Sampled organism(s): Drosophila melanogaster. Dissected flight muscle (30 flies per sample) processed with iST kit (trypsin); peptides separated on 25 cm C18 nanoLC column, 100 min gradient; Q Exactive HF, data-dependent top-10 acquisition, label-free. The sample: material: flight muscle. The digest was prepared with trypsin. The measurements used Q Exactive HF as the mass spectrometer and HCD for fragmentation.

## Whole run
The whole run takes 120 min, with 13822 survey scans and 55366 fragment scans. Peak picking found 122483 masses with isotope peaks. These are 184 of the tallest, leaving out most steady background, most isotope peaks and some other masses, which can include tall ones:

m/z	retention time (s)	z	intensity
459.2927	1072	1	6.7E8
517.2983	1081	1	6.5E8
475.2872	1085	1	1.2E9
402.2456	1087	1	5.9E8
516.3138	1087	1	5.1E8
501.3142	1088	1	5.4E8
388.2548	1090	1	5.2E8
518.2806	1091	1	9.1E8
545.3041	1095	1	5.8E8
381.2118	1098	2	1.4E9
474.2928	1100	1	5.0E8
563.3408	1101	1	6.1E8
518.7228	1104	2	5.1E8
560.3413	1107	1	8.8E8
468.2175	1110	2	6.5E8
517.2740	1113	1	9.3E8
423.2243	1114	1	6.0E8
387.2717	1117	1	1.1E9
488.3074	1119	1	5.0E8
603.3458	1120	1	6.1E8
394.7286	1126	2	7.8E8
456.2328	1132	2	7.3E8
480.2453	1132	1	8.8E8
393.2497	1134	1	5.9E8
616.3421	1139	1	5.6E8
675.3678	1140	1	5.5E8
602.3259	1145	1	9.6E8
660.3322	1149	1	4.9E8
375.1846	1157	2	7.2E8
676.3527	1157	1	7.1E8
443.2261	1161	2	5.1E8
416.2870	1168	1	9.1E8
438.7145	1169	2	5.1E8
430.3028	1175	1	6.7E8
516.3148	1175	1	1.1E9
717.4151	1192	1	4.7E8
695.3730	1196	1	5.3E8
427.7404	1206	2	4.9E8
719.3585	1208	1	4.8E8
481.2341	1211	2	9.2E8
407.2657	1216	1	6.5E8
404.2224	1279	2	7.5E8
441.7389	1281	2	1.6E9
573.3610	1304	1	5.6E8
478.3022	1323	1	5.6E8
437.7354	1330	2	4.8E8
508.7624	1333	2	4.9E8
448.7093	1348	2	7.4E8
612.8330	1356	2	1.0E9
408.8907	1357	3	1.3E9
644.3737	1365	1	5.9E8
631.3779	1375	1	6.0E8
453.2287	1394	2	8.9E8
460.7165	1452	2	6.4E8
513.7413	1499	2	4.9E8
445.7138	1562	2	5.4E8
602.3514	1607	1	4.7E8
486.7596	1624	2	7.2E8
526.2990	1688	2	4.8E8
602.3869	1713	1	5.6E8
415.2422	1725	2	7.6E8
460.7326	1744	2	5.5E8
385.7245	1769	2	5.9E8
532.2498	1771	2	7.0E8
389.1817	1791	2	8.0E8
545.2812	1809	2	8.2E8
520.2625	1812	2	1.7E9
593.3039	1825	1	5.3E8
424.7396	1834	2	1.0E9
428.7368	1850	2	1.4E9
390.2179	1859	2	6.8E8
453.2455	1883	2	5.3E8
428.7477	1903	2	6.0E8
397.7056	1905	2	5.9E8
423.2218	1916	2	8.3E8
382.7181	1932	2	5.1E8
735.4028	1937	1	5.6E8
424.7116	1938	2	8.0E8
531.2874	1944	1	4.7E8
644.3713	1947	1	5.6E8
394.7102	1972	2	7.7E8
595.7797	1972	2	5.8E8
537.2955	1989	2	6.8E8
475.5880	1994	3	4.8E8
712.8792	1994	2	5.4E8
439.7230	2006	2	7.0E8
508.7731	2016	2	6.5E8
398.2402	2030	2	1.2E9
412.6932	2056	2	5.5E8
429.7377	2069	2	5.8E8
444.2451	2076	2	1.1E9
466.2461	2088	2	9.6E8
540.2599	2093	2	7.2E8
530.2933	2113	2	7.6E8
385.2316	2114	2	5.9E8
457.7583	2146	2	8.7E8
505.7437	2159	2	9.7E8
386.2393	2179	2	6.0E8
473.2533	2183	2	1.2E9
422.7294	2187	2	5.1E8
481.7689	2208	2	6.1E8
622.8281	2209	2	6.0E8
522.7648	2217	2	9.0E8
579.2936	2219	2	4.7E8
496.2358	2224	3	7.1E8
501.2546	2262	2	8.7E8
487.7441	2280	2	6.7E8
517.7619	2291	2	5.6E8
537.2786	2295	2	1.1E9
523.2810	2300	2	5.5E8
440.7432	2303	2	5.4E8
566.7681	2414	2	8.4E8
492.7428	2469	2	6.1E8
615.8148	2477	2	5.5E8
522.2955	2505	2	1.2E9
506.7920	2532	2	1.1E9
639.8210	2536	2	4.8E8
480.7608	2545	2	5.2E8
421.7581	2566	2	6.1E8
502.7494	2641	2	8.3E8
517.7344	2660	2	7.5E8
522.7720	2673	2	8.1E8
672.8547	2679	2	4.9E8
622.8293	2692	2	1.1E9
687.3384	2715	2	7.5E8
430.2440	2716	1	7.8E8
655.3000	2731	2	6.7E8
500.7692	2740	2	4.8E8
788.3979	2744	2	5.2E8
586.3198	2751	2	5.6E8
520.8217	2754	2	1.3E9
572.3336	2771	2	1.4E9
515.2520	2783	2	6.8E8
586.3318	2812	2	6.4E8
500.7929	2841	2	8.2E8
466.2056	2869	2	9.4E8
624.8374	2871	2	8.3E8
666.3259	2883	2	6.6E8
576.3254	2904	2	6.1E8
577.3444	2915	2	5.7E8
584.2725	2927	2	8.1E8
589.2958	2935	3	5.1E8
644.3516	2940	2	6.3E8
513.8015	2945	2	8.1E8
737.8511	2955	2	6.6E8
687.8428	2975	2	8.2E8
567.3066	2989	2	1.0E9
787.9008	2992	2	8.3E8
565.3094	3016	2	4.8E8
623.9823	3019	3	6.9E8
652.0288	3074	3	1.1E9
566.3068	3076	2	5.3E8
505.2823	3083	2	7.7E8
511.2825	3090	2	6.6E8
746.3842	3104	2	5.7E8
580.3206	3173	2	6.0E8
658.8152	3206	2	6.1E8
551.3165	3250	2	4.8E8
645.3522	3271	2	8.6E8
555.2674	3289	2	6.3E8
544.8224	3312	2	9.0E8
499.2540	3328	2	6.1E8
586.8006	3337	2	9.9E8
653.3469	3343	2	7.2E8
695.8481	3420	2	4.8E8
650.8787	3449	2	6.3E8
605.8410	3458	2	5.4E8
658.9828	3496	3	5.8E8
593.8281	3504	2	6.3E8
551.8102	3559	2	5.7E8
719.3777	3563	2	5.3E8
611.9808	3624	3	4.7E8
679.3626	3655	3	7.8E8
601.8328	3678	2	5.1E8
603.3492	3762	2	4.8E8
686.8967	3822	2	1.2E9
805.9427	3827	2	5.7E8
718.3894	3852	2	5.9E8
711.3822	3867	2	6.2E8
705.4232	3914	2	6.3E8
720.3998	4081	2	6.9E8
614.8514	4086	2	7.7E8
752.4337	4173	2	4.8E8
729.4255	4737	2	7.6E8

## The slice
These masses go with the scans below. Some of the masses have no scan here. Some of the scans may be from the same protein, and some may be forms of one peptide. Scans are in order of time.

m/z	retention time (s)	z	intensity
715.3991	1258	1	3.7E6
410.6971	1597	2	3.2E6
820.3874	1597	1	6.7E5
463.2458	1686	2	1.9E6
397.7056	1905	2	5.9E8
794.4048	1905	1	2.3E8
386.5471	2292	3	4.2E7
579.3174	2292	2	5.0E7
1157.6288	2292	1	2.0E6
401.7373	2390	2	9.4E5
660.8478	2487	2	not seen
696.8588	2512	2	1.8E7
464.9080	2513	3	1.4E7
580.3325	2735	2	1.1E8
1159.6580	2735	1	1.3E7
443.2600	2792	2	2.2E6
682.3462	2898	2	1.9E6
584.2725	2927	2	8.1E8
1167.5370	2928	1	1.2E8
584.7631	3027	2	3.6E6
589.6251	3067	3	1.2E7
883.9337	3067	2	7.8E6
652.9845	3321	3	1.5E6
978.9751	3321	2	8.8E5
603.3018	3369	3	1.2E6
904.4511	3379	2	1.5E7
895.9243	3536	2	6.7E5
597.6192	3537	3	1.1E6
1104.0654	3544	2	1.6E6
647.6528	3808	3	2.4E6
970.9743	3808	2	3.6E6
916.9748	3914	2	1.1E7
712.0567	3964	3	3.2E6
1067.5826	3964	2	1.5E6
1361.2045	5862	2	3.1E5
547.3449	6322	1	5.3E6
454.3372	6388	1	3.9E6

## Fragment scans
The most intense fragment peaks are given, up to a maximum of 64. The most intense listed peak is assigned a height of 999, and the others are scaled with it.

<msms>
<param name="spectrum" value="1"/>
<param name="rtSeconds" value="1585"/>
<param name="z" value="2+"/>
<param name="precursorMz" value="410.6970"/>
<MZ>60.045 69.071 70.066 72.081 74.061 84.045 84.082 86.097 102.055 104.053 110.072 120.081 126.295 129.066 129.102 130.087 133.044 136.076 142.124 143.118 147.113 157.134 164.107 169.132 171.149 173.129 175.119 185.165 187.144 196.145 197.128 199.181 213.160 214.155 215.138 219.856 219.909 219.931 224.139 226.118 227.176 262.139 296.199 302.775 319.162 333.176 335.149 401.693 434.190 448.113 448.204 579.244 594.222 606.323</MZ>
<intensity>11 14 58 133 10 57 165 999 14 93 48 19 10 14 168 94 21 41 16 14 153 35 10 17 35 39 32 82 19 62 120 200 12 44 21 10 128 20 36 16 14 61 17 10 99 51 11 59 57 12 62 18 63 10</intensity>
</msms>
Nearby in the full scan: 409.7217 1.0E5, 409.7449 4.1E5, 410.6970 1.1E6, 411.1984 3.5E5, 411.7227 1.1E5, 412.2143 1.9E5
Peak identities:
147.113  y1 +K
262.139  y2 +D
333.176  y3 +A
448.204  y4 +D
579.244  y5 +M
129.102  y1-H2O
130.087  y1-NH3
224.139  b2-H2O
214.155  a2
401.693  p-H2O++
84.045  imm. Q-NH3
84.082  imm. K-NH3
86.097  imm. L/I
104.053  imm. M
Interpretation: QLMDADK
Reliability: 99%
Source protein: Myosin regulatory light chain 2 (Mlc2, P18432)

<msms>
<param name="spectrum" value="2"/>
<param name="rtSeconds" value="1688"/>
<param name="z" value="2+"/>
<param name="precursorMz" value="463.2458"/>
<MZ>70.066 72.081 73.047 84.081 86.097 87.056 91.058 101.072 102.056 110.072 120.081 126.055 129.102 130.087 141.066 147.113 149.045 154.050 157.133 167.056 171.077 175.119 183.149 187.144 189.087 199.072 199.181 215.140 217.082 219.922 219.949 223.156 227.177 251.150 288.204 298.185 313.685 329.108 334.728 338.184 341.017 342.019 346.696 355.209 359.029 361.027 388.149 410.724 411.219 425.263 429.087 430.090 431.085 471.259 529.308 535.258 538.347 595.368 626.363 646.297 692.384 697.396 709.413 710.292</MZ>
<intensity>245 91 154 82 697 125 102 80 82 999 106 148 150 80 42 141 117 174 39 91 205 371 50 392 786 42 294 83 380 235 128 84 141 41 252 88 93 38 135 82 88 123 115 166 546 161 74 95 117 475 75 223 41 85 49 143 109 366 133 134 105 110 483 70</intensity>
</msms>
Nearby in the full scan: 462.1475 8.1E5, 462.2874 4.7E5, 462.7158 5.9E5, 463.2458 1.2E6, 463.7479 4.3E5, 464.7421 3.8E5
Peak identities:
175.119  y1 +R
288.204  y2 +L
425.263  y3 +H
538.347  y4 +L
595.368  y5 +G
298.185  y5++
709.413  y6 +N
355.209  y6++
217.082  b2 +SE
388.149  b4 +NG
692.384  y6-NH3
346.696  y6-NH3++
410.724  y7-H2O++
411.219  y7-NH3++
199.072  b2-H2O
189.087  a2
223.156  internal-LH-CO
251.150  internal-LH
86.097  imm. L/I
87.056  imm. N
102.056  imm. E
110.072  imm. H
Interpretation: SENGLHLR
Reliability: 99%
Source protein: Probable cytochrome P450 4e1 (Cyp4e1, Q9V4T5)

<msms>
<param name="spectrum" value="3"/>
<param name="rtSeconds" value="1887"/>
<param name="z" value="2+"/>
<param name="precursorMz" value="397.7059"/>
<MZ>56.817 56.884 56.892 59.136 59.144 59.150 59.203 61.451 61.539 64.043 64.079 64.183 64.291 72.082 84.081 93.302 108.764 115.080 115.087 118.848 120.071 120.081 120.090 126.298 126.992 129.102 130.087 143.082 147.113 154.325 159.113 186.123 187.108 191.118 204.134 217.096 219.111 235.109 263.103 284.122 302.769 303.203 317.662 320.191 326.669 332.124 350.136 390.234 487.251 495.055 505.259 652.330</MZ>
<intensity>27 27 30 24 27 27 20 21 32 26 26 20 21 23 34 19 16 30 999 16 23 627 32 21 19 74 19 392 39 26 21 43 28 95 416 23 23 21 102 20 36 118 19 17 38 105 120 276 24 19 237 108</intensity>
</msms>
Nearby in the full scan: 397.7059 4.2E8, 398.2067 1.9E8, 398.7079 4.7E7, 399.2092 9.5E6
Peak identities:
147.113  y1 +K
204.134  y2 +G
303.203  y3 +V
390.234  y4 +S
505.259  y5 +D
652.330  y6 +F
326.669  y6++
143.082  b2 +AA
129.102  y1-H2O
130.087  y1-NH3
186.123  y2-H2O
187.108  y2-NH3
487.251  y5-H2O
317.662  y6-H2O++
115.087  a2
191.118  internal-AF-CO
219.111  internal-AF
235.109  internal-FD-CO
263.103  internal-FD
332.124  internal-FDS-H2O
350.136  internal-FDS
72.082  imm. V
84.081  imm. K-NH3
120.081  imm. F
Interpretation: AAFDSVGK
Reliability: 99%
Source protein: Myosin regulatory light chain 2 (Mlc2, P18432)

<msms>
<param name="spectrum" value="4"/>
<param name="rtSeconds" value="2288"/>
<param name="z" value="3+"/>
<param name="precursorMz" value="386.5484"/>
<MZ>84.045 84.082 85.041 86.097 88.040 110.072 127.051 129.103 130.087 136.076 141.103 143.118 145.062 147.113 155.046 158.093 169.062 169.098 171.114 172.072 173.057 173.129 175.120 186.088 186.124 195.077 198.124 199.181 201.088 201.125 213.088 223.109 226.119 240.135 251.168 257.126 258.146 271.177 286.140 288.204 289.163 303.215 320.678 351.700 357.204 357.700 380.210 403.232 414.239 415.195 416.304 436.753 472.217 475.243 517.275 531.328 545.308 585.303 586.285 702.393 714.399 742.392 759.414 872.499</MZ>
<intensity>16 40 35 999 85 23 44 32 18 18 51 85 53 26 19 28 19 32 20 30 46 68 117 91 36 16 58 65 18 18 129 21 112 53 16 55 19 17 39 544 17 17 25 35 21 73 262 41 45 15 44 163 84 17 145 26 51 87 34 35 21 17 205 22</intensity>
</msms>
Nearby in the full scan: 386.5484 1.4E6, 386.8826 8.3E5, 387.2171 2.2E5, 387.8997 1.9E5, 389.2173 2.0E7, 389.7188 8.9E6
Peak identities:
175.120  y1 +R
288.204  y2 +L
403.232  y3 +D
517.275  y4 +N
702.393  y5 +K[Carbamidomethyl]
351.700  y5++
759.414  y6 +G
380.210  y6++
872.499  y7 +I
436.753  y7++
173.057  b2 +DG
286.140  b3 +I
158.093  y1-NH3
271.177  y2-NH3
742.392  y6-NH3
155.046  b2-H2O
88.040  a1
145.062  a2
258.146  a3
143.118  internal-GI-CO
171.114  internal-GI
415.195  internal-K[Carbamidomethyl]ND
472.217  internal-GK[Carbamidomethyl]ND
86.097  imm. L/I
Interpretation: DGIIGK[Carbamidomethyl]NDLR
Reliability: 90%
Source protein: Myosin regulatory light chain 2 (Mlc2, P18432)

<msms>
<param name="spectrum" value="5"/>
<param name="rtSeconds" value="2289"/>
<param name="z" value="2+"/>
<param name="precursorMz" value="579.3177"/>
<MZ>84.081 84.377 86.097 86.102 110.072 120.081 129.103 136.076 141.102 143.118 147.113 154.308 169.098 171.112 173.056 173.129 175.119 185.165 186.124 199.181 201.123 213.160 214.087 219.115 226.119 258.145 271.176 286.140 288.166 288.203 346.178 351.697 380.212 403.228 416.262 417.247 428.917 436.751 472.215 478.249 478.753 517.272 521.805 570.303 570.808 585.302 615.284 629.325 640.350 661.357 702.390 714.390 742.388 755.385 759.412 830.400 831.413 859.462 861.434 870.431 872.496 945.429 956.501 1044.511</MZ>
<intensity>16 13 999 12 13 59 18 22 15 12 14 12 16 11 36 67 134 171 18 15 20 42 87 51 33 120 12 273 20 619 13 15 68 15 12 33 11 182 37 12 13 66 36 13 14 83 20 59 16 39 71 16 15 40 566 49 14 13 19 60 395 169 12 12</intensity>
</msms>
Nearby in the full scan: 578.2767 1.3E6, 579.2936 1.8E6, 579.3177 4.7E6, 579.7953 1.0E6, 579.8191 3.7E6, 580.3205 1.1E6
The same neutral mass as scan 4, at another charge and at about the same time. Recurring here: scan 4's y3, y4, y5, y5++, y6, y6++, y7 and y7++.
Peak identities:
175.119  y1 +R
288.203  y2 +L
403.228  y3 +D
517.272  y4 +N
702.390  y5 +K[Carbamidomethyl]
351.697  y5++
759.412  y6 +G
380.212  y6++
872.496  y7 +I
436.751  y7++
521.805  y9++ +GI
173.056  b2 +DG
286.140  b3 +I
870.431  b8
271.176  y2-NH3
742.388  y6-NH3
258.145  a3
570.808  p-NH3++
143.118  internal-GI-CO
171.112  internal-GI
472.215  internal-GK[Carbamidomethyl]ND
86.097  imm. L/I
Interpretation: DGIIGK[Carbamidomethyl]NDLR
Reliability: 90%
Source protein: Myosin regulatory light chain 2 (Mlc2, P18432)

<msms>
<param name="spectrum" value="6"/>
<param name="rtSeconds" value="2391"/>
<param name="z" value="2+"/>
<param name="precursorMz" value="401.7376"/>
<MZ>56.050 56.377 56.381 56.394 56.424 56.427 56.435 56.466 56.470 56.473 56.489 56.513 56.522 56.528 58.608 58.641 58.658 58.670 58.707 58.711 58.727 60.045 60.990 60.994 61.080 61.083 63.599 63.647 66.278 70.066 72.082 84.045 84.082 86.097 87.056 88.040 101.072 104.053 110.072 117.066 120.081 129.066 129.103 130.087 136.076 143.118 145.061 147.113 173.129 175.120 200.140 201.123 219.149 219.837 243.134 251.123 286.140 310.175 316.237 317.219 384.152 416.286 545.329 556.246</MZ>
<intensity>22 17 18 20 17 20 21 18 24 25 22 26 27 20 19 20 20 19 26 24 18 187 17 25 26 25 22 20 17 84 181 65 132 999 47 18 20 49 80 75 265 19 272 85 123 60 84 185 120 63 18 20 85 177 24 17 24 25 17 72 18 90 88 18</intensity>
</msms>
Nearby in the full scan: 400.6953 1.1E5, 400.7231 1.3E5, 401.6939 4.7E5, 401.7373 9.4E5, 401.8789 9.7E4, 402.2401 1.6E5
Peak identities:
147.113  y1 +K
317.219  y3 +GI
416.286  y4 +V
545.329  y5 +E
145.061  b2 +SG
129.103  y1-H2O
130.087  y1-NH3
60.045  a1
117.066  a2
243.134  internal-LE
286.140  internal-EVG
72.082  imm. V
84.045  imm. E-H2O
84.082  imm. K-NH3
86.097  imm. L/I
Interpretation: SGLEVGIK
Reliability: 99%
Source protein: Probable cytochrome P450 4e1 (Cyp4e1, Q9V4T5)

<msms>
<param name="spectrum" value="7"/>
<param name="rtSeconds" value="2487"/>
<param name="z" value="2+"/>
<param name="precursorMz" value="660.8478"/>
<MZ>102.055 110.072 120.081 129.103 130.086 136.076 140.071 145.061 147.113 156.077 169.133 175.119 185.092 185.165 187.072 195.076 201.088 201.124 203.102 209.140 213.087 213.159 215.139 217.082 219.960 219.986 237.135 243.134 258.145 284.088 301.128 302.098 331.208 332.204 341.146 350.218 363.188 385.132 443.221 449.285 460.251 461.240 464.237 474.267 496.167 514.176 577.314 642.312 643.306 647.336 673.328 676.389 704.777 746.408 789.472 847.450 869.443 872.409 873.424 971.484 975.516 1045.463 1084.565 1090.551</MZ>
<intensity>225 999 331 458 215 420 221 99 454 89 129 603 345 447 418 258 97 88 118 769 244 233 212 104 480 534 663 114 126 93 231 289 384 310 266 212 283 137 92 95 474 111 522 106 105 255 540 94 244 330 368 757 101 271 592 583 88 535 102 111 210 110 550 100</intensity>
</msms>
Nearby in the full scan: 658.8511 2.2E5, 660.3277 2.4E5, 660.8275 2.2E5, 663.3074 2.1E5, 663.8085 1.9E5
Peak identities:
175.119  y1 +R
474.267  y4 +EVA
872.409  y8
971.484  y9 +V
1084.565  y10 +I
237.135  b2 +HV
350.218  b3 +I
449.285  b4 +V
643.306  y6-NH3
332.204  b3-H2O
209.140  a2
302.098  internal-DAD
102.055  imm. E
110.072  imm. H
Interpretation: HVIVPDADEVAR
Reliability: 90%
Source protein: Probable methyltransferase-like protein 15 homolog (CG14683, Q9VGY5)

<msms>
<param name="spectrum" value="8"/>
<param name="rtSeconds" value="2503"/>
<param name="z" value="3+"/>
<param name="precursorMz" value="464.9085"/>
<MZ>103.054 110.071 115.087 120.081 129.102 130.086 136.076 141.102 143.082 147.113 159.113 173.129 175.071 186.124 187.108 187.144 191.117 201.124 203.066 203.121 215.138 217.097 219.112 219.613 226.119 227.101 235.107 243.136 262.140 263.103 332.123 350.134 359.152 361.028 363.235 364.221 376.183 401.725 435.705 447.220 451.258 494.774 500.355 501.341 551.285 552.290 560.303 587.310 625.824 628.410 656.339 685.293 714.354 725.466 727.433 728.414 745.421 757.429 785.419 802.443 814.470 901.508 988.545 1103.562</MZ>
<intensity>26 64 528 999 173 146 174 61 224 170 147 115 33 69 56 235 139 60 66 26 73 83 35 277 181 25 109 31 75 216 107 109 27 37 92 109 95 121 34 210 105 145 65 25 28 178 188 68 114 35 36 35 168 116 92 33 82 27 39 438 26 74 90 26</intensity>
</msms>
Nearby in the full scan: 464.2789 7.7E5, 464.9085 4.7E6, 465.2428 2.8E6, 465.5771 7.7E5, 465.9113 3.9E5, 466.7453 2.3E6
Compared with scan 3, the neutral mass is about 598.31 Da heavier. Shared peaks include scan 3's b2 and y1. Moved by the same mass, divided by the ion's charge: scan 3's y2 to 802.443 (y7 here), y3 to 901.508 (y8 here), y4 to 988.545 (y9 here), y5 to 1103.562 (y10 here), y6++ to 625.824 (y11++ here).
Peak identities:
147.113  y1 +K
262.140  y2 +D
376.183  y3 +N
447.220  y4 +A
560.303  y5 +I
745.421  y6 +K[Carbamidomethyl]
802.443  y7 +G
401.725  y7++
901.508  y8 +V
451.258  y8++
988.545  y9 +S
494.774  y9++
1103.562  y10 +D
552.290  y10++
625.824  y11++ +F
143.082  b2 +AA
129.102  y1-H2O
130.086  y1-NH3
359.152  y3-NH3
785.419  y7-NH3
115.087  a2
159.113  internal-SV-CO
175.071  internal-DS-CO
187.108  internal-SV
191.117  internal-AF-CO
203.066  internal-DS
219.112  internal-AF
235.107  internal-FD-CO
263.103  internal-FD
332.123  internal-FDS-H2O
350.134  internal-FDS
120.081  imm. F
Interpretation: AAFDSVGK[Carbamidomethyl]IANDK
Reliability: 90%
Source protein: Myosin regulatory light chain 2 (Mlc2, P18432)

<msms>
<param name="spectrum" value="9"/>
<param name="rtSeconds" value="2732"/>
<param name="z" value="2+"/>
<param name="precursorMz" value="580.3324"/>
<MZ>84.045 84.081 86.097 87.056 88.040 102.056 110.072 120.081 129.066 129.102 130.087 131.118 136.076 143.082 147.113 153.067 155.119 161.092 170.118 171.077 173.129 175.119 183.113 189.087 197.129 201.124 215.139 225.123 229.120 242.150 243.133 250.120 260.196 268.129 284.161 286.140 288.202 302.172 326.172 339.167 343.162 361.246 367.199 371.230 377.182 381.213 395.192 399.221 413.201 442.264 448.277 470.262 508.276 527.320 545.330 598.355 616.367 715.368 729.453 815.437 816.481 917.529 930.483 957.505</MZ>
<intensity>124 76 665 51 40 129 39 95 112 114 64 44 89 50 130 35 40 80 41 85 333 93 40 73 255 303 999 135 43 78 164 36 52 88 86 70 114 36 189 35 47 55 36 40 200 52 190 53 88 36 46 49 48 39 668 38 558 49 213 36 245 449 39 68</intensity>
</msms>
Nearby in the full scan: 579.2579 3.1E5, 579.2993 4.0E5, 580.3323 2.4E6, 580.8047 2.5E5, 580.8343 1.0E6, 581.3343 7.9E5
Peak identities:
147.113  y1 +K
260.196  y2 +I
361.246  y3 +T
448.277  y4 +S
545.330  y5 +P
616.367  y6 +A
729.453  y7 +L
816.481  y8 +S
917.529  y9 +T
243.133  b2 +EI
129.102  y1-H2O
130.087  y1-NH3
527.320  y5-H2O
598.355  y6-H2O
225.123  b2-H2O
326.172  b3-H2O
413.201  b4-H2O
102.056  a1
215.139  a2
161.092  internal-TS-CO
171.077  internal-TS-H2O
173.129  internal-SL-CO
183.113  internal-SL-H2O
189.087  internal-TS
201.124  internal-SL
268.129  internal-PST-H2O
284.161  internal-ITS-H2O
286.140  internal-PST
302.172  internal-ITS
399.221  internal-PSTI
84.045  imm. E-H2O
84.081  imm. K-NH3
86.097  imm. L/I
Interpretation: EITSLAPSTIK
Reliability: 99%
Source protein: Actin-57B (Act57B, P53501)

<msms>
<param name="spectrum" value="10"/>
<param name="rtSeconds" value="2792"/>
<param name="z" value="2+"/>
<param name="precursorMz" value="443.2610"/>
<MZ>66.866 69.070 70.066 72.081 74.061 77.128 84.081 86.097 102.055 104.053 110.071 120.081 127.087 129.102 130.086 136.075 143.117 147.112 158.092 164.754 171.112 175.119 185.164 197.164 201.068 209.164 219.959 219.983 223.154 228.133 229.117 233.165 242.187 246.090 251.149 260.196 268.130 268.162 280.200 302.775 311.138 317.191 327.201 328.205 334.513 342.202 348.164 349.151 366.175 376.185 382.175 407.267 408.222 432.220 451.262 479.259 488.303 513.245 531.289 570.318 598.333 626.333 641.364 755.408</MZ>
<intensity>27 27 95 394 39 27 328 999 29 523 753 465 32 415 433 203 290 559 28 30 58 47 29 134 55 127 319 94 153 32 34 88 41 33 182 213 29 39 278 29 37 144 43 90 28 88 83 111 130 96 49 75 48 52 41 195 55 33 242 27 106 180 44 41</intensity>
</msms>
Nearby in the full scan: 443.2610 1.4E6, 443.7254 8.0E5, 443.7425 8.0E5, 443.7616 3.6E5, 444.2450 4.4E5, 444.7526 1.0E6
Peak identities:
147.112  y1 +K
260.196  y2 +I
407.267  y3 +F
251.149  b2 +HL
366.175  b3 +D
479.259  b4 +L
626.333  b5 +F
129.102  y1-H2O
130.086  y1-NH3
242.187  y2-H2O
348.164  b3-H2O
223.154  a2
451.262  a4
598.333  a5
229.117  internal-LD
342.202  internal-LDL
376.185  internal-DLF
84.081  imm. K-NH3
86.097  imm. L/I
110.071  imm. H
120.081  imm. F
Interpretation: HLDLFIK
Reliability: 90%
Source protein: Probable cytochrome P450 4e1 (Cyp4e1, Q9V4T5)

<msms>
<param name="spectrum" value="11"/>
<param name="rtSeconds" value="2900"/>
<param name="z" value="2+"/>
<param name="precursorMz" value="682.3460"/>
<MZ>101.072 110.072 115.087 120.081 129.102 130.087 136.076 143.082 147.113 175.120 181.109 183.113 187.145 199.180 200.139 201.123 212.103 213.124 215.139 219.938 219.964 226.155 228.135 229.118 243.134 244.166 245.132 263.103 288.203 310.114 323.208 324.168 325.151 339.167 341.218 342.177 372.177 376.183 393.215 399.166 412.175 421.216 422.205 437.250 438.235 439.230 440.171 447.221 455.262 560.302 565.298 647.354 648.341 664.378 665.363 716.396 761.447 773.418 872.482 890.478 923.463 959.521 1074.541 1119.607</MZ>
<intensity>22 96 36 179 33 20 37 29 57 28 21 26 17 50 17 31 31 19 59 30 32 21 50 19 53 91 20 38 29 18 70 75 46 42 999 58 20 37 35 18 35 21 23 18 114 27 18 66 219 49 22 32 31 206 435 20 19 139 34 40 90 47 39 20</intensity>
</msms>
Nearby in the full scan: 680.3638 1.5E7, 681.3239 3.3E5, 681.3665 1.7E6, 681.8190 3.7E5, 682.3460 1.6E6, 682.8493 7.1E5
Against scan 8, the neutral mass is about 29.03 Da lighter. Shared peaks include scan 8's b2, y1, y3, y4 and y5. Shifted by that mass: that scan's y6 to 716.396, y7 to 773.418, y8 to 872.482, y9 to 959.521, y10 to 1074.541.
Peak identities:
147.113  y1 +K
376.183  y3 +ND
447.221  y4 +A
560.302  y5 +I
716.396  y6 +K[Formyl]
773.418  y7 +G
872.482  y8 +V
959.521  y9 +S
1074.541  y10 +D
143.082  b2 +AA
129.102  y1-H2O
130.087  y1-NH3
115.087  a2
120.081  imm. F
Interpretation: AAFDSVGK[Formyl]IANDK
Reliability: 90%
Source protein: Myosin regulatory light chain 2 (Mlc2, P18432)

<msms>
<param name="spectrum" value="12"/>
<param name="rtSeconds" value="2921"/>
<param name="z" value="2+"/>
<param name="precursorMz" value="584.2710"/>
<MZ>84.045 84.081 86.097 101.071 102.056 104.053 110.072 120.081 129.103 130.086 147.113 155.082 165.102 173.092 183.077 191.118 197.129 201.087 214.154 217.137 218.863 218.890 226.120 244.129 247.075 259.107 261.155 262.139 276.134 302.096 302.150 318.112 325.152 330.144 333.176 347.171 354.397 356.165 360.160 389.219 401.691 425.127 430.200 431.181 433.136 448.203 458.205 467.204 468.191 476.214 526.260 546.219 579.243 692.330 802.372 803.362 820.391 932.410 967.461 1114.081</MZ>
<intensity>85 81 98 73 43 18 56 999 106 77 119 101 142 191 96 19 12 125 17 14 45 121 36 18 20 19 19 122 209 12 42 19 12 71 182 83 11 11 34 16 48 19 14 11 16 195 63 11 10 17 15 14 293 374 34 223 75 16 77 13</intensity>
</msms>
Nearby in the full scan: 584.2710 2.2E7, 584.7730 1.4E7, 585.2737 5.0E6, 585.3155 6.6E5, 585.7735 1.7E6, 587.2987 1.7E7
Relative to scan 1, this peptide measures about 347.15 Da heavier. The peaks in common include scan 1's y1, y2, y3, y4 and y5.
Peak identities:
147.113  y1 +K
262.139  y2 +D
333.176  y3 +A
448.203  y4 +D
579.243  y5 +M
692.330  y6 +L
820.391  y7 +Q
967.461  y8 +F
201.087  b2 +EA
476.214  b4 +FQ
129.103  y1-H2O
130.086  y1-NH3
244.129  y2-H2O
431.181  y4-NH3
802.372  y7-H2O
803.362  y7-NH3
401.691  y7-H2O++
183.077  b2-H2O
330.144  b3-H2O
458.205  b4-H2O
102.056  a1
173.092  a2
247.075  internal-MD
276.134  internal-FQ
302.096  internal-DAD
318.112  internal-MDA
347.171  internal-AFQ
360.160  internal-LMD
389.219  internal-FQL
433.136  internal-MDAD
84.045  imm. E-H2O
84.081  imm. K-NH3
86.097  imm. L/I
101.071  imm. Q
104.053  imm. M
120.081  imm. F
Interpretation: EAFQLMDADK
Reliability: 99%
Source protein: Myosin regulatory light chain 2 (Mlc2, P18432)

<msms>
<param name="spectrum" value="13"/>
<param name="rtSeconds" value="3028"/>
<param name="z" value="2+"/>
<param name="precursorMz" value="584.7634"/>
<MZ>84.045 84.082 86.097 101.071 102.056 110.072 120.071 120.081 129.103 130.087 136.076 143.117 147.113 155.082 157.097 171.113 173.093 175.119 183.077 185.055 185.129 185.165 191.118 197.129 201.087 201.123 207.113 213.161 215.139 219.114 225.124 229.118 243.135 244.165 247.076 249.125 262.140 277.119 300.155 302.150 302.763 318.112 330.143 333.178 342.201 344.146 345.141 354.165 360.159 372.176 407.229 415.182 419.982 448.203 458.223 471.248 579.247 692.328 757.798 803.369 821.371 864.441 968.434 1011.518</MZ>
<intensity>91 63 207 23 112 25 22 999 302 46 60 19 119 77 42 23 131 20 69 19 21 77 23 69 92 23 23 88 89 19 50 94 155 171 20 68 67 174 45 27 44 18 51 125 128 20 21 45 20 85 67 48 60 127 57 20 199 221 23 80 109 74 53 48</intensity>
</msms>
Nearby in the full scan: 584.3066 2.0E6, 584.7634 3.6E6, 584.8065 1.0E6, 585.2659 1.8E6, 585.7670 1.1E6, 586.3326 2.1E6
Against scan 12, the neutral mass is about 0.98 Da heavier. The peaks in common include that scan's b2, y1, y2, y3, y4, y5 and y6. Shifted by that mass: scan 12's y7 to 821.371, y8 to 968.434.
Peak identities:
147.113  y1 +K
262.140  y2 +D
333.178  y3 +A
448.203  y4 +D
579.247  y5 +M
692.328  y6 +L
821.371  y7 +Q[Deamidated]
968.434  y8 +F
201.087  b2 +EA
129.103  y1-H2O
130.087  y1-NH3
183.077  b2-H2O
330.143  b3-H2O
102.056  a1
173.093  a2
191.118  internal-AF-CO
215.139  internal-Q[Deamidated]L-CO
219.114  internal-AF
243.135  internal-Q[Deamidated]L
247.076  internal-MD
249.125  internal-FQ[Deamidated]-CO
277.119  internal-FQ[Deamidated]
318.112  internal-MDA
360.159  internal-LMD
84.045  imm. E-H2O
84.082  imm. K-NH3
86.097  imm. L/I
120.081  imm. F
Interpretation: EAFQ[Deamidated]LMDADK
Reliability: 99%
Source protein: Myosin regulatory light chain 2 (Mlc2, P18432)

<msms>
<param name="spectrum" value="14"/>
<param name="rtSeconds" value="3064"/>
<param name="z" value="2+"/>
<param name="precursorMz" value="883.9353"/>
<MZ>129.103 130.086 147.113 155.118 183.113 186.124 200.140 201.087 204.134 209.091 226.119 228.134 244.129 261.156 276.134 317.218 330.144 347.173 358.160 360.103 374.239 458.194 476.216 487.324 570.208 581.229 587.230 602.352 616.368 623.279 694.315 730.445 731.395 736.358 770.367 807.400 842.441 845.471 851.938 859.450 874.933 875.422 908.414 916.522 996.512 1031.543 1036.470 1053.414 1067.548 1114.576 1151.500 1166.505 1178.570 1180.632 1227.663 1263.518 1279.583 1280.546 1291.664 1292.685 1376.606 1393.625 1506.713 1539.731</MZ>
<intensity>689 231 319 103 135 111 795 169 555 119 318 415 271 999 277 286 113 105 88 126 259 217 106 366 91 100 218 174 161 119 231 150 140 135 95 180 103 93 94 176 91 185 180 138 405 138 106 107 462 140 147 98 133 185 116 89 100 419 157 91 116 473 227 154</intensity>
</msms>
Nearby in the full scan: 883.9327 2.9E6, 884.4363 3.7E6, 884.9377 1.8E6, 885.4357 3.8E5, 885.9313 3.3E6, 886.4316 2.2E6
Relative to scan 12, the neutral mass is about 599.33 Da heavier. Shared peaks include scan 12's b2, b4 and y1. Shifted by that mass: that scan's y5 to 1178.570 (y11 here), y6 to 1291.664 (y12 here).
Peak identities:
147.113  y1 +K
204.134  y2 +G
317.218  y3 +I
487.324  y5 +GI
602.352  y6 +D
730.445  y7 +K
845.471  y8 +D
1031.543  y10 +DA
1178.570  y11 +M[Oxidation]
1291.664  y12 +L
201.087  b2 +EA
476.216  b4 +FQ
1280.546  b11
129.103  y1-H2O
130.086  y1-NH3
186.124  y2-H2O
1114.576  y11-CH4SO
1227.663  y12-CH4SO
330.144  b3-H2O
1263.518  b11-NH3
851.938  p-CH4SO++
874.933  p-H2O++
875.422  p-NH3++
347.173  internal-AFQ
Interpretation: EAFQLM[Oxidation]DADKDGIIGK
Reliability: 95%
Source protein: Myosin regulatory light chain 2 (Mlc2, P18432)

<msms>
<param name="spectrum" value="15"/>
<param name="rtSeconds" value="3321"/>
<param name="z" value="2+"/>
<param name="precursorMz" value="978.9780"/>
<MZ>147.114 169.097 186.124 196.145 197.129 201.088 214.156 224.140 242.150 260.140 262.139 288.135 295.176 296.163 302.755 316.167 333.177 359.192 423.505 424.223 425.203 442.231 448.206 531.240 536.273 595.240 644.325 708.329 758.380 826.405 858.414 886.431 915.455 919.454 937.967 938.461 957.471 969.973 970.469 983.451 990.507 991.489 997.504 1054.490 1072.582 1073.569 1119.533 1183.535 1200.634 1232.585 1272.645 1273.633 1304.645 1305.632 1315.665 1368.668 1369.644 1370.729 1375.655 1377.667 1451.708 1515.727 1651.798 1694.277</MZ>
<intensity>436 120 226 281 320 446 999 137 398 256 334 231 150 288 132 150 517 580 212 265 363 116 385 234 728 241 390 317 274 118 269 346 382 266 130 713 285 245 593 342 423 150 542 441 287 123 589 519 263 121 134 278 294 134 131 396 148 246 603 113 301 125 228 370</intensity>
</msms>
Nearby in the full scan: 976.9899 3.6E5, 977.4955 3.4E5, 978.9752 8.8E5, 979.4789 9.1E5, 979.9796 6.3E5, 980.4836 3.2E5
Relative to scan 12, the neutral mass is about 789.41 Da heavier. Shared peaks include that scan's y1, y2, y3 and y4. Moved by the same mass: that scan's y5 to 1368.668 (y11 here).
Peak identities:
147.114  y1 +K
262.139  y2 +D
333.177  y3 +A
448.206  y4 +D
595.240  y5 +M[Oxidation]
708.329  y6 +L
983.451  y8 +FQ
1054.490  y9 +A
1183.535  y10 +E
1368.668  y11 +K[Carbamidomethyl]
1515.727  y12 +F
858.414  y14++ +AE
242.150  b2 +QI
442.231  b4 +AE
531.240  y5-CH4SO
644.325  y6-CH4SO
919.454  y8-CH4SO
1119.533  y10-CH4SO
1304.645  y11-CH4SO
1651.798  y14-CH4SO
826.405  y14-CH4SO++
224.140  b2-H2O
295.176  b3-H2O
296.163  b3-NH3
424.223  b4-H2O
425.203  b4-NH3
886.431  b7-NH3
957.471  b8-NH3
1232.585  b10-NH3
214.156  a2
969.973  p-H2O++
970.469  p-NH3++
201.088  internal-AE
Interpretation: QIAEFK[Carbamidomethyl]EAFQLM[Oxidation]DADK
Reliability: 90%
Source protein: Myosin regulatory light chain 2 (Mlc2, P18432)

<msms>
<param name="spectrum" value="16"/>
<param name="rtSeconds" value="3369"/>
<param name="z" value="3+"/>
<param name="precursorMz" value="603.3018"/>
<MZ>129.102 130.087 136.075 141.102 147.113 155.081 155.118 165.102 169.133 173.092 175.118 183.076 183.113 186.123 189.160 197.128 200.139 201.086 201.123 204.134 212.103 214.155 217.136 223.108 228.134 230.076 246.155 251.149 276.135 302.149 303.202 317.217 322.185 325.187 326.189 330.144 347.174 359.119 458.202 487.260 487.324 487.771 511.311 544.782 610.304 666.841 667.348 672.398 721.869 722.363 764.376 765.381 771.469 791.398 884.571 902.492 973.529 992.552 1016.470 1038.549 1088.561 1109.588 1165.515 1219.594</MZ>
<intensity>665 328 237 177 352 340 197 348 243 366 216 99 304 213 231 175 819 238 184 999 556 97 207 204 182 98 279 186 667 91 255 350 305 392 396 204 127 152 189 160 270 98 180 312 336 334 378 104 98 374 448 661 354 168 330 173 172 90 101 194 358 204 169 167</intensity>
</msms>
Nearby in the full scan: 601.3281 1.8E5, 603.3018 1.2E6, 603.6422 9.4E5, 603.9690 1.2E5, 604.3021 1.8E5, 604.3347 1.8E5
Compared with scan 14, the neutral mass is about 41.03 Da heavier. Shared peaks include scan 14's b2, y1, y2, y3 and y5. Moved by the same mass: scan 14's y11 to 1219.594.
Peak identities:
147.113  y1 +K
204.134  y2 +G
317.217  y3 +I
487.324  y5 +GI
902.492  y8 +DK[Carbamidomethyl]D
973.529  y9 +A
487.260  y9++
1088.561  y10 +D
544.782  y10++
1219.594  y11 +M
610.304  y11++
666.841  y12++ +L
201.086  b2 +EA
129.102  y1-H2O
130.087  y1-NH3
186.123  y2-H2O
721.869  y13-H2O++
722.363  y13-NH3++
183.076  b2-H2O
330.144  b3-H2O
458.202  b4-H2O
173.092  a2
667.348  y12++ iso1
Interpretation: EAFQLMDADK[Carbamidomethyl]DGIIGK
Reliability: 70%
Source protein: Myosin regulatory light chain 2 (Mlc2, P18432), if the peptide is right

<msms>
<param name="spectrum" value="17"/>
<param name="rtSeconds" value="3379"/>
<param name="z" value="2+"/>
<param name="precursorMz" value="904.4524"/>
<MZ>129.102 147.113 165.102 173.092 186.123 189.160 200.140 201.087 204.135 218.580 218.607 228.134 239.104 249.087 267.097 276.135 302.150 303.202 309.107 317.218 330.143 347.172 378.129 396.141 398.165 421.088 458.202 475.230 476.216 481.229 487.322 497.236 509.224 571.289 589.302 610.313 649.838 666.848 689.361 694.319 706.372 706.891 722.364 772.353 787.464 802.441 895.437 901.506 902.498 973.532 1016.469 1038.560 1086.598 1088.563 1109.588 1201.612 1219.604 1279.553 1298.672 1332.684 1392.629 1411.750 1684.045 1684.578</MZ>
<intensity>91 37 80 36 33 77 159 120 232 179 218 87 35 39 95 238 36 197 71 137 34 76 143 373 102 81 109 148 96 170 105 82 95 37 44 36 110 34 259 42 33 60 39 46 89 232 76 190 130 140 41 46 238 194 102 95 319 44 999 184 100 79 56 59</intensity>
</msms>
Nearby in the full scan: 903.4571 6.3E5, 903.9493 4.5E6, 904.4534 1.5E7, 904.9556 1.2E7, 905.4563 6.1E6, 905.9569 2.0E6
Against scan 14, this peptide measures about 41.03 Da heavier. Recurring here: scan 14's b2, b4, y1, y2, y3 and y5. Moved by the same mass: that scan's y11 to 1219.604, y12 to 1332.684.
Peak identities:
147.113  y1 +K
204.135  y2 +G
317.218  y3 +I
487.322  y5 +GI
787.464  y7 +K[Carbamidomethyl]D
902.498  y8 +D
973.532  y9 +A
1088.563  y10 +D
1219.604  y11 +M
610.313  y11++
1332.684  y12 +L
666.848  y12++
201.087  b2 +EA
476.216  b4 +FQ
589.302  b5 +L
129.102  y1-H2O
186.123  y2-H2O
722.364  y13-NH3++
330.143  b3-H2O
458.202  b4-H2O
571.289  b5-H2O
173.092  a2
895.437  p-H2O++
347.172  internal-AFQ
Interpretation: EAFQLMDADK[Carbamidomethyl]DGIIGK
Reliability: 70%
Source protein: Myosin regulatory light chain 2 (Mlc2, P18432), if the peptide is right

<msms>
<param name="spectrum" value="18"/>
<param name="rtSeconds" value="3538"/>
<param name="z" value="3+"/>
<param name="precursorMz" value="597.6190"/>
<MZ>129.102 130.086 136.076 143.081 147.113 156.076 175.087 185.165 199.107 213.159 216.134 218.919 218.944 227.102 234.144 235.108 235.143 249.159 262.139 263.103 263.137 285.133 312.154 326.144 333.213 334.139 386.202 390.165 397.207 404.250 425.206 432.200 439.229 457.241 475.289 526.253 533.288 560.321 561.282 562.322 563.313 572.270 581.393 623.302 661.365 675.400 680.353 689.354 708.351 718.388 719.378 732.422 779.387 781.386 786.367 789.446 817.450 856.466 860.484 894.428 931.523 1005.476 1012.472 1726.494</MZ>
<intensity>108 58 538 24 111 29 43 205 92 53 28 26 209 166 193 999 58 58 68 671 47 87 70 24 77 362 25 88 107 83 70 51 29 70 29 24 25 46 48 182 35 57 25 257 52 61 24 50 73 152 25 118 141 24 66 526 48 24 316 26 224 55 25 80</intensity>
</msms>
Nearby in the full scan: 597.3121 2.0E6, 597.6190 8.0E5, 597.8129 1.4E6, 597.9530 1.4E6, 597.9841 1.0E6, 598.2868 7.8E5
Peak identities:
147.113  y1 +K
234.144  y2 +S
397.207  y3 +Y
199.107  y3++
526.253  y4 +E
623.302  y5 +P
312.154  y5++
786.367  y6 +Y
561.282  b4
708.351  b5 +F
779.387  b6 +A
1005.476  b8 +PE
129.102  y1-H2O
130.086  y1-NH3
216.134  y2-H2O
249.159  a2
533.288  a4
680.353  a5
390.165  internal-PEY
432.200  internal-FHF
136.076  imm. Y
Interpretation: YLFHFAPEYPEYSK
Reliability: 99%
Source protein: Probable cytochrome P450 4e1 (Cyp4e1, Q9V4T5)
Another precursor seems to contribute: DFAAGGISAAVSK [z=2] - b2 263.103, y3 333.213, b3 334.139, y4 404.250, y5 475.289, y6 562.322, y7 675.400, y8 732.422, y9 789.446, y10 860.484, y11 931.523

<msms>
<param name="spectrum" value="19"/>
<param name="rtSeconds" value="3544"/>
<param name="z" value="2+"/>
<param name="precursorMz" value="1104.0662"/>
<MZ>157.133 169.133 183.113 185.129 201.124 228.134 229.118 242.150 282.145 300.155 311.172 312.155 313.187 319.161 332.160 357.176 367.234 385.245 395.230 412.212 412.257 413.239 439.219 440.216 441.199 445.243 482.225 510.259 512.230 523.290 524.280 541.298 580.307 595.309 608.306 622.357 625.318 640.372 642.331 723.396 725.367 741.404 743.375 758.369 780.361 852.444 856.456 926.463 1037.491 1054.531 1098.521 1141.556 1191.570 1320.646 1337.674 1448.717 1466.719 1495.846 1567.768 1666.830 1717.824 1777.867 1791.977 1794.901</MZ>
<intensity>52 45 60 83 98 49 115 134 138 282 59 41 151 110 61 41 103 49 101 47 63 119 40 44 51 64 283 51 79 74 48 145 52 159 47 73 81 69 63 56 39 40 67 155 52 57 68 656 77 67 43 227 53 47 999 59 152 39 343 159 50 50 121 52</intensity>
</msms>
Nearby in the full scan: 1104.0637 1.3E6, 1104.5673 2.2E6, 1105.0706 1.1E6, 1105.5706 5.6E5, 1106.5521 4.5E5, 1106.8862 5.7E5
Peak identities:
319.161  y3 +GDK
482.225  y4 +Y
595.309  y5 +I
758.369  y6 +Y
926.463  y8 +PA
1054.531  y9 +Q
1141.556  y10 +S
1337.674  y12 +PV
1466.719  y13 +E
1567.768  y14 +T
1666.830  y15 +V
1794.901  y16 +Q
229.118  b2 +EV
300.155  b3 +A
413.239  b4 +L
541.298  b5 +Q
640.372  b6 +V
1037.491  y9-NH3
1320.646  y12-NH3
1448.717  y13-H2O
1777.867  y16-NH3
282.145  b3-H2O
395.230  b4-H2O
523.290  b5-H2O
622.357  b6-H2O
723.396  b7-H2O
852.444  b8-H2O
201.124  a2
385.245  a4
157.133  internal-AL-CO
185.129  internal-AL
228.134  internal-QV
242.150  internal-LQ
313.187  internal-ALQ
332.160  internal-PAY
412.257  internal-VALQ
440.216  internal-YIY
445.243  internal-PAYI
580.307  internal-PVSQPA
608.306  internal-PAYIY
Interpretation: EVALQVTEPVSQPAYIYGDK
Reliability: 99%
Source protein: Papilin (Ppn, Q868Z9)

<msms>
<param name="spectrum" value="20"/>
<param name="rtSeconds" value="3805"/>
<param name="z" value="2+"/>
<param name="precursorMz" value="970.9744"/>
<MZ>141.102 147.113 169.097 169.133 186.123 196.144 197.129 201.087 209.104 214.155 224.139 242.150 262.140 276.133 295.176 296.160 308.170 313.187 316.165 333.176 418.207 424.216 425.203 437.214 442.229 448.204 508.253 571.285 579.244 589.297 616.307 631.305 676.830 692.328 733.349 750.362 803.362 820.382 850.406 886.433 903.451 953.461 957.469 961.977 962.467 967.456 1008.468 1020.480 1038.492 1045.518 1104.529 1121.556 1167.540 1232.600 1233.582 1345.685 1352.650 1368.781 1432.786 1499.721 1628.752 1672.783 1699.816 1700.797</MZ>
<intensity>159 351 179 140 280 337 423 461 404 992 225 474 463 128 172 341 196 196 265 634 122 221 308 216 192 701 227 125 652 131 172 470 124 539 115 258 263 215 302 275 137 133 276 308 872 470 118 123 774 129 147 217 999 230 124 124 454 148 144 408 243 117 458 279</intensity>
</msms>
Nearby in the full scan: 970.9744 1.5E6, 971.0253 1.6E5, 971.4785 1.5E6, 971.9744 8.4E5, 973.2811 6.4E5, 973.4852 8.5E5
Against scan 15, the neutral mass is about 16.01 Da lighter. The peaks in common include scan 15's b2, b4, y1, y2, y3 and y4. Moved by the same mass: that scan's y5 to 579.244, y6 to 692.328, y8 to 967.456, y9 to 1038.492, y10 to 1167.540.
Peak identities:
147.113  y1 +K
262.140  y2 +D
333.176  y3 +A
448.204  y4 +D
579.244  y5 +M
692.328  y6 +L
820.382  y7 +Q
967.456  y8 +F
1038.492  y9 +A
1167.540  y10 +E
1352.650  y11 +K[Carbamidomethyl]
676.830  y11++
1499.721  y12 +F
750.362  y12++
1628.752  y13 +E
850.406  y14++ +A
242.150  b2 +QI
313.187  b3 +A
442.229  b4 +E
589.297  b5 +F
903.451  b7 +K[Carbamidomethyl]E
1121.556  b9 +AF
803.362  y7-NH3
1020.480  y9-H2O
224.139  b2-H2O
295.176  b3-H2O
296.160  b3-NH3
424.216  b4-H2O
425.203  b4-NH3
571.285  b5-H2O
886.433  b7-NH3
957.469  b8-NH3
1104.529  b9-NH3
1232.600  b10-NH3
616.307  b10-H2O++
1345.685  b11-NH3
214.155  a2
961.977  p-H2O++
962.467  p-NH3++
201.087  internal-AE
276.133  internal-FQ
Interpretation: QIAEFK[Carbamidomethyl]EAFQLMDADK
Reliability: 90%
Source protein: Myosin regulatory light chain 2 (Mlc2, P18432)

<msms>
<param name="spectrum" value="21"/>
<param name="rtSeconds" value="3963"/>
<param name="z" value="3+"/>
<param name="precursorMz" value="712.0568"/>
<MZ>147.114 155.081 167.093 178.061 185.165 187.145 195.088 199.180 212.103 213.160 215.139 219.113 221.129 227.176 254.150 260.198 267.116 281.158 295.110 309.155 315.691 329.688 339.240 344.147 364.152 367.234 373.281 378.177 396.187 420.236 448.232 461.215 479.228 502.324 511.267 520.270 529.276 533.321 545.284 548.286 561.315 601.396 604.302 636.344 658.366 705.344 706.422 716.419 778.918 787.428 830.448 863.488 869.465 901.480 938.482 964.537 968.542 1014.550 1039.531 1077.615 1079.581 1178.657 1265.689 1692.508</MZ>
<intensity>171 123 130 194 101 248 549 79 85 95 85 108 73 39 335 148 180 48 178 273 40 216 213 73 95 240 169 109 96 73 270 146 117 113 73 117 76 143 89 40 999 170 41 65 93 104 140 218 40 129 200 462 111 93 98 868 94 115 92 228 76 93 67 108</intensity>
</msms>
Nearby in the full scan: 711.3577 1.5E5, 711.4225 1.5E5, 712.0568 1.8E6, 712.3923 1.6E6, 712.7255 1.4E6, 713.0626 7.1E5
Peak identities:
147.114  y1 +K
260.198  y2 +L
373.281  y3 +L
187.145  y3++
502.324  y4 +E
601.396  y5 +V
716.419  y6 +D
863.488  y7 +F
964.537  y8 +T
1077.615  y9 +L
787.428  y14++
195.088  b2 +GH
448.232  b5 +PGV
561.315  b6 +I
281.158  b6++
658.366  b7 +P
329.688  b7++
869.465  b9 +PN
529.276  b11++ +ST
636.344  b13++ +LT
778.918  y14-NH3++
938.482  b10-H2O
1039.531  b11-H2O
520.270  b11-H2O++
167.093  a2
420.236  a5
533.321  a6
155.081  internal-PG
185.165  internal-VI-CO
199.180  internal-LL-CO
212.103  internal-PN
213.160  internal-VI
215.139  internal-TL
227.176  internal-LL
254.150  internal-PGV
309.155  internal-PPN
344.147  internal-DVE
364.152  internal-TFD
367.234  internal-PGVI
396.187  internal-PPNS
Interpretation: GHPGVIPPNSTLTFDVELLK
Reliability: 99%
Source protein: Peptidyl-prolyl cis-trans isomerase Fkbp12 (Fkbp12, P48375)

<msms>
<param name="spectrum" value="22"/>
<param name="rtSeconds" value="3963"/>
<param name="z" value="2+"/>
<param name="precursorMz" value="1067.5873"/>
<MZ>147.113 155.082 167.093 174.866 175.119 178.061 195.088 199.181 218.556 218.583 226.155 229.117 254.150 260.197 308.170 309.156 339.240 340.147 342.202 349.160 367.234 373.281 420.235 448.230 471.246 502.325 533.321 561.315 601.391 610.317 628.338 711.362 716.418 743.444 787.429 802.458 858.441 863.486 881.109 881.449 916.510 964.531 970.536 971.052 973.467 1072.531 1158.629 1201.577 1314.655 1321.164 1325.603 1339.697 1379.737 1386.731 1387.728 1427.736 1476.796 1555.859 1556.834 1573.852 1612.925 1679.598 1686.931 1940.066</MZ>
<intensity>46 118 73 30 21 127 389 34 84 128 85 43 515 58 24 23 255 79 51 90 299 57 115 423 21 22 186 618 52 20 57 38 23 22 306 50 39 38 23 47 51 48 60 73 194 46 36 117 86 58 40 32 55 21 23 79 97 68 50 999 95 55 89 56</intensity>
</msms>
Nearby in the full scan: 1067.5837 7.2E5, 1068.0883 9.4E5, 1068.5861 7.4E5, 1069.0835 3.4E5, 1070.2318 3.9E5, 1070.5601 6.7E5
The same neutral mass as scan 21, in a different charge state and at about the same time. Shared peaks include that scan's y2, y3, y4, y5, y6, y7, y8 and y14++.
Peak identities:
147.113  y1 +K
260.197  y2 +L
373.281  y3 +L
502.325  y4 +E
601.391  y5 +V
716.418  y6 +D
863.486  y7 +F
964.531  y8 +T
1379.737  y12
1476.796  y13 +P
1573.852  y14 +P
787.429  y14++
1686.931  y15 +I
1940.066  y18 +PGV
970.536  y18++
195.088  b2 +GH
349.160  b4 +PG
448.230  b5 +V
561.315  b6 +I
881.449  b17++
1556.834  y14-NH3
167.093  a2
420.235  a5
533.321  a6
155.082  internal-PG
229.117  internal-VE
254.150  internal-PGV
309.156  internal-PPN
342.202  internal-VEL
367.234  internal-PGVI
610.317  internal-PPNSTL
Interpretation: GHPGVIPPNSTLTFDVELLK
Reliability: 99%
Source protein: Peptidyl-prolyl cis-trans isomerase Fkbp12 (Fkbp12, P48375)

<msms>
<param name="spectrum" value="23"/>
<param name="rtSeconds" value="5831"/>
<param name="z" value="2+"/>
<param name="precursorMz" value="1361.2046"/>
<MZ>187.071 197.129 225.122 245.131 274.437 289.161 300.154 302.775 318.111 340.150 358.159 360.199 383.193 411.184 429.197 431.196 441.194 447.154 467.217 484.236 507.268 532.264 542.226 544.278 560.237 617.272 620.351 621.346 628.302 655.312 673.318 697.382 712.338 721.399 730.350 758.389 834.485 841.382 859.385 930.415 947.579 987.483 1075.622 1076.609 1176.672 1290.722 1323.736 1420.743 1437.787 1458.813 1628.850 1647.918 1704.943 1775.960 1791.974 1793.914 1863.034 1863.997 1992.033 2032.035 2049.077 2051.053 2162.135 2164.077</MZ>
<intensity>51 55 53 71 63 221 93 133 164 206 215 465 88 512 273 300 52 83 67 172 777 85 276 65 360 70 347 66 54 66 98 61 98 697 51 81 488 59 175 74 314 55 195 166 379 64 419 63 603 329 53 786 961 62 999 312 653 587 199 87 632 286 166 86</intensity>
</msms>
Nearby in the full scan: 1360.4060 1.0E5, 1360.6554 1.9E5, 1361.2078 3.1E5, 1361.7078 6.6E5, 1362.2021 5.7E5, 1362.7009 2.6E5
Peak identities:
289.161  y2 +NR
360.199  y3 +A
507.268  y4 +F
620.351  y5 +L
721.399  y6 +T
834.485  y7 +L
1075.622  y9 +QL
1176.672  y10 +T
1323.736  y11 +F
1437.787  y12 +N
1647.918  y14 +PI
1704.943  y15 +G
1791.974  y16 +S
1992.033  y18 +EA
2049.077  y19 +G
2162.135  y20 +L
358.159  b3 +ELD
429.197  b4 +A
560.237  b5 +M
673.318  b6 +L
730.350  b7 +G
859.385  b8 +E
930.415  b9 +A
1420.743  y12-NH3
2032.035  y19-NH3
225.122  b2-H2O
340.150  b3-H2O
411.184  b4-H2O
542.226  b5-H2O
655.312  b6-H2O
712.338  b7-H2O
841.382  b8-H2O
187.071  internal-DA
245.131  internal-ML
300.154  internal-LDA
318.111  internal-DAM
431.196  internal-LDAM
Interpretation: ELDAMLGEASGPINFTQLLTLFANR
Reliability: 99%
Source protein: Myosin regulatory light chain 2 (Mlc2, P18432)

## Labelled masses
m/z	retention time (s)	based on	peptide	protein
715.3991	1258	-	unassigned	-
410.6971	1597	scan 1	QLMDADK	Mlc2
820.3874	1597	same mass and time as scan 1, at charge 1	QLMDADK	Mlc2
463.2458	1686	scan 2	SENGLHLR	Cyp4e1
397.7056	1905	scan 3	AAFDSVGK	Mlc2
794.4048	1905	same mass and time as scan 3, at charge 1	AAFDSVGK	Mlc2
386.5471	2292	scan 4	DGIIGK[Carbamidomethyl]NDLR	Mlc2
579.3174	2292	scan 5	DGIIGK[Carbamidomethyl]NDLR	Mlc2
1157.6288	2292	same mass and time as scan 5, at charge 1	DGIIGK[Carbamidomethyl]NDLR	Mlc2
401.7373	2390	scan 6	SGLEVGIK	Cyp4e1
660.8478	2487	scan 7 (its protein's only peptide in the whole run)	HVIVPDADEVAR	CG14683 (rests on one peptide)
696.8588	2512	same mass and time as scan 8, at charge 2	AAFDSVGK[Carbamidomethyl]IANDK	Mlc2
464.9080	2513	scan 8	AAFDSVGK[Carbamidomethyl]IANDK	Mlc2
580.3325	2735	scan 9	EITSLAPSTIK	Act57B
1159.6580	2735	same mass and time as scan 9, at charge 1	EITSLAPSTIK	Act57B
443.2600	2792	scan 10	HLDLFIK	Cyp4e1
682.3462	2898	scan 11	AAFDSVGK[Formyl]IANDK	Mlc2
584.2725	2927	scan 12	EAFQLMDADK	Mlc2
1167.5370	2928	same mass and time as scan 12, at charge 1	EAFQLMDADK	Mlc2
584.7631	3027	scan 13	EAFQ[Deamidated]LMDADK	Mlc2
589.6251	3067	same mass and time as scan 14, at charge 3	EAFQLM[Oxidation]DADKDGIIGK	Mlc2
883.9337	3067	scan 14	EAFQLM[Oxidation]DADKDGIIGK	Mlc2
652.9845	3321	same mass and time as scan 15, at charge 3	QIAEFK[Carbamidomethyl]EAFQLM[Oxidation]DADK	Mlc2
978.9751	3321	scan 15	QIAEFK[Carbamidomethyl]EAFQLM[Oxidation]DADK	Mlc2
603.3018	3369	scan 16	EAFQLMDADK[Carbamidomethyl]DGIIGK (uncertain)	Mlc2, if the peptide is right
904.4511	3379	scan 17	EAFQLMDADK[Carbamidomethyl]DGIIGK (uncertain)	Mlc2, if the peptide is right
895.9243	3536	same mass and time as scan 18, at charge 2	YLFHFAPEYPEYSK	Cyp4e1
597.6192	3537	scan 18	YLFHFAPEYPEYSK	Cyp4e1
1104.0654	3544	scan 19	EVALQVTEPVSQPAYIYGDK	Ppn
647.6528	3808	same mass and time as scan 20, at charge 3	QIAEFK[Carbamidomethyl]EAFQLMDADK	Mlc2
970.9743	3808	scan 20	QIAEFK[Carbamidomethyl]EAFQLMDADK	Mlc2
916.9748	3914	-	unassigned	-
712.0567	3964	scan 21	GHPGVIPPNSTLTFDVELLK	Fkbp12
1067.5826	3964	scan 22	GHPGVIPPNSTLTFDVELLK	Fkbp12
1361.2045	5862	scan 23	ELDAMLGEASGPINFTQLLTLFANR	Mlc2
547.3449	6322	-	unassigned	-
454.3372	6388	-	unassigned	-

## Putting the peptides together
- Scans 1, 3, 4, 5, 8, 11, 12, 13, 14, 15, 20 and 23: 8 peptides of Myosin regulatory light chain 2 (Mlc2, P18432). These scans cover residues 76-139 of its 222 residues. Scans 16 and 17 may belong here too.
- Scans 2, 6, 10 and 18: 4 peptides of Probable cytochrome P450 4e1 (Cyp4e1, Q9V4T5). These scans cover residues 225-238, 260-267, 360-366 and 514-521 of its 531 residues.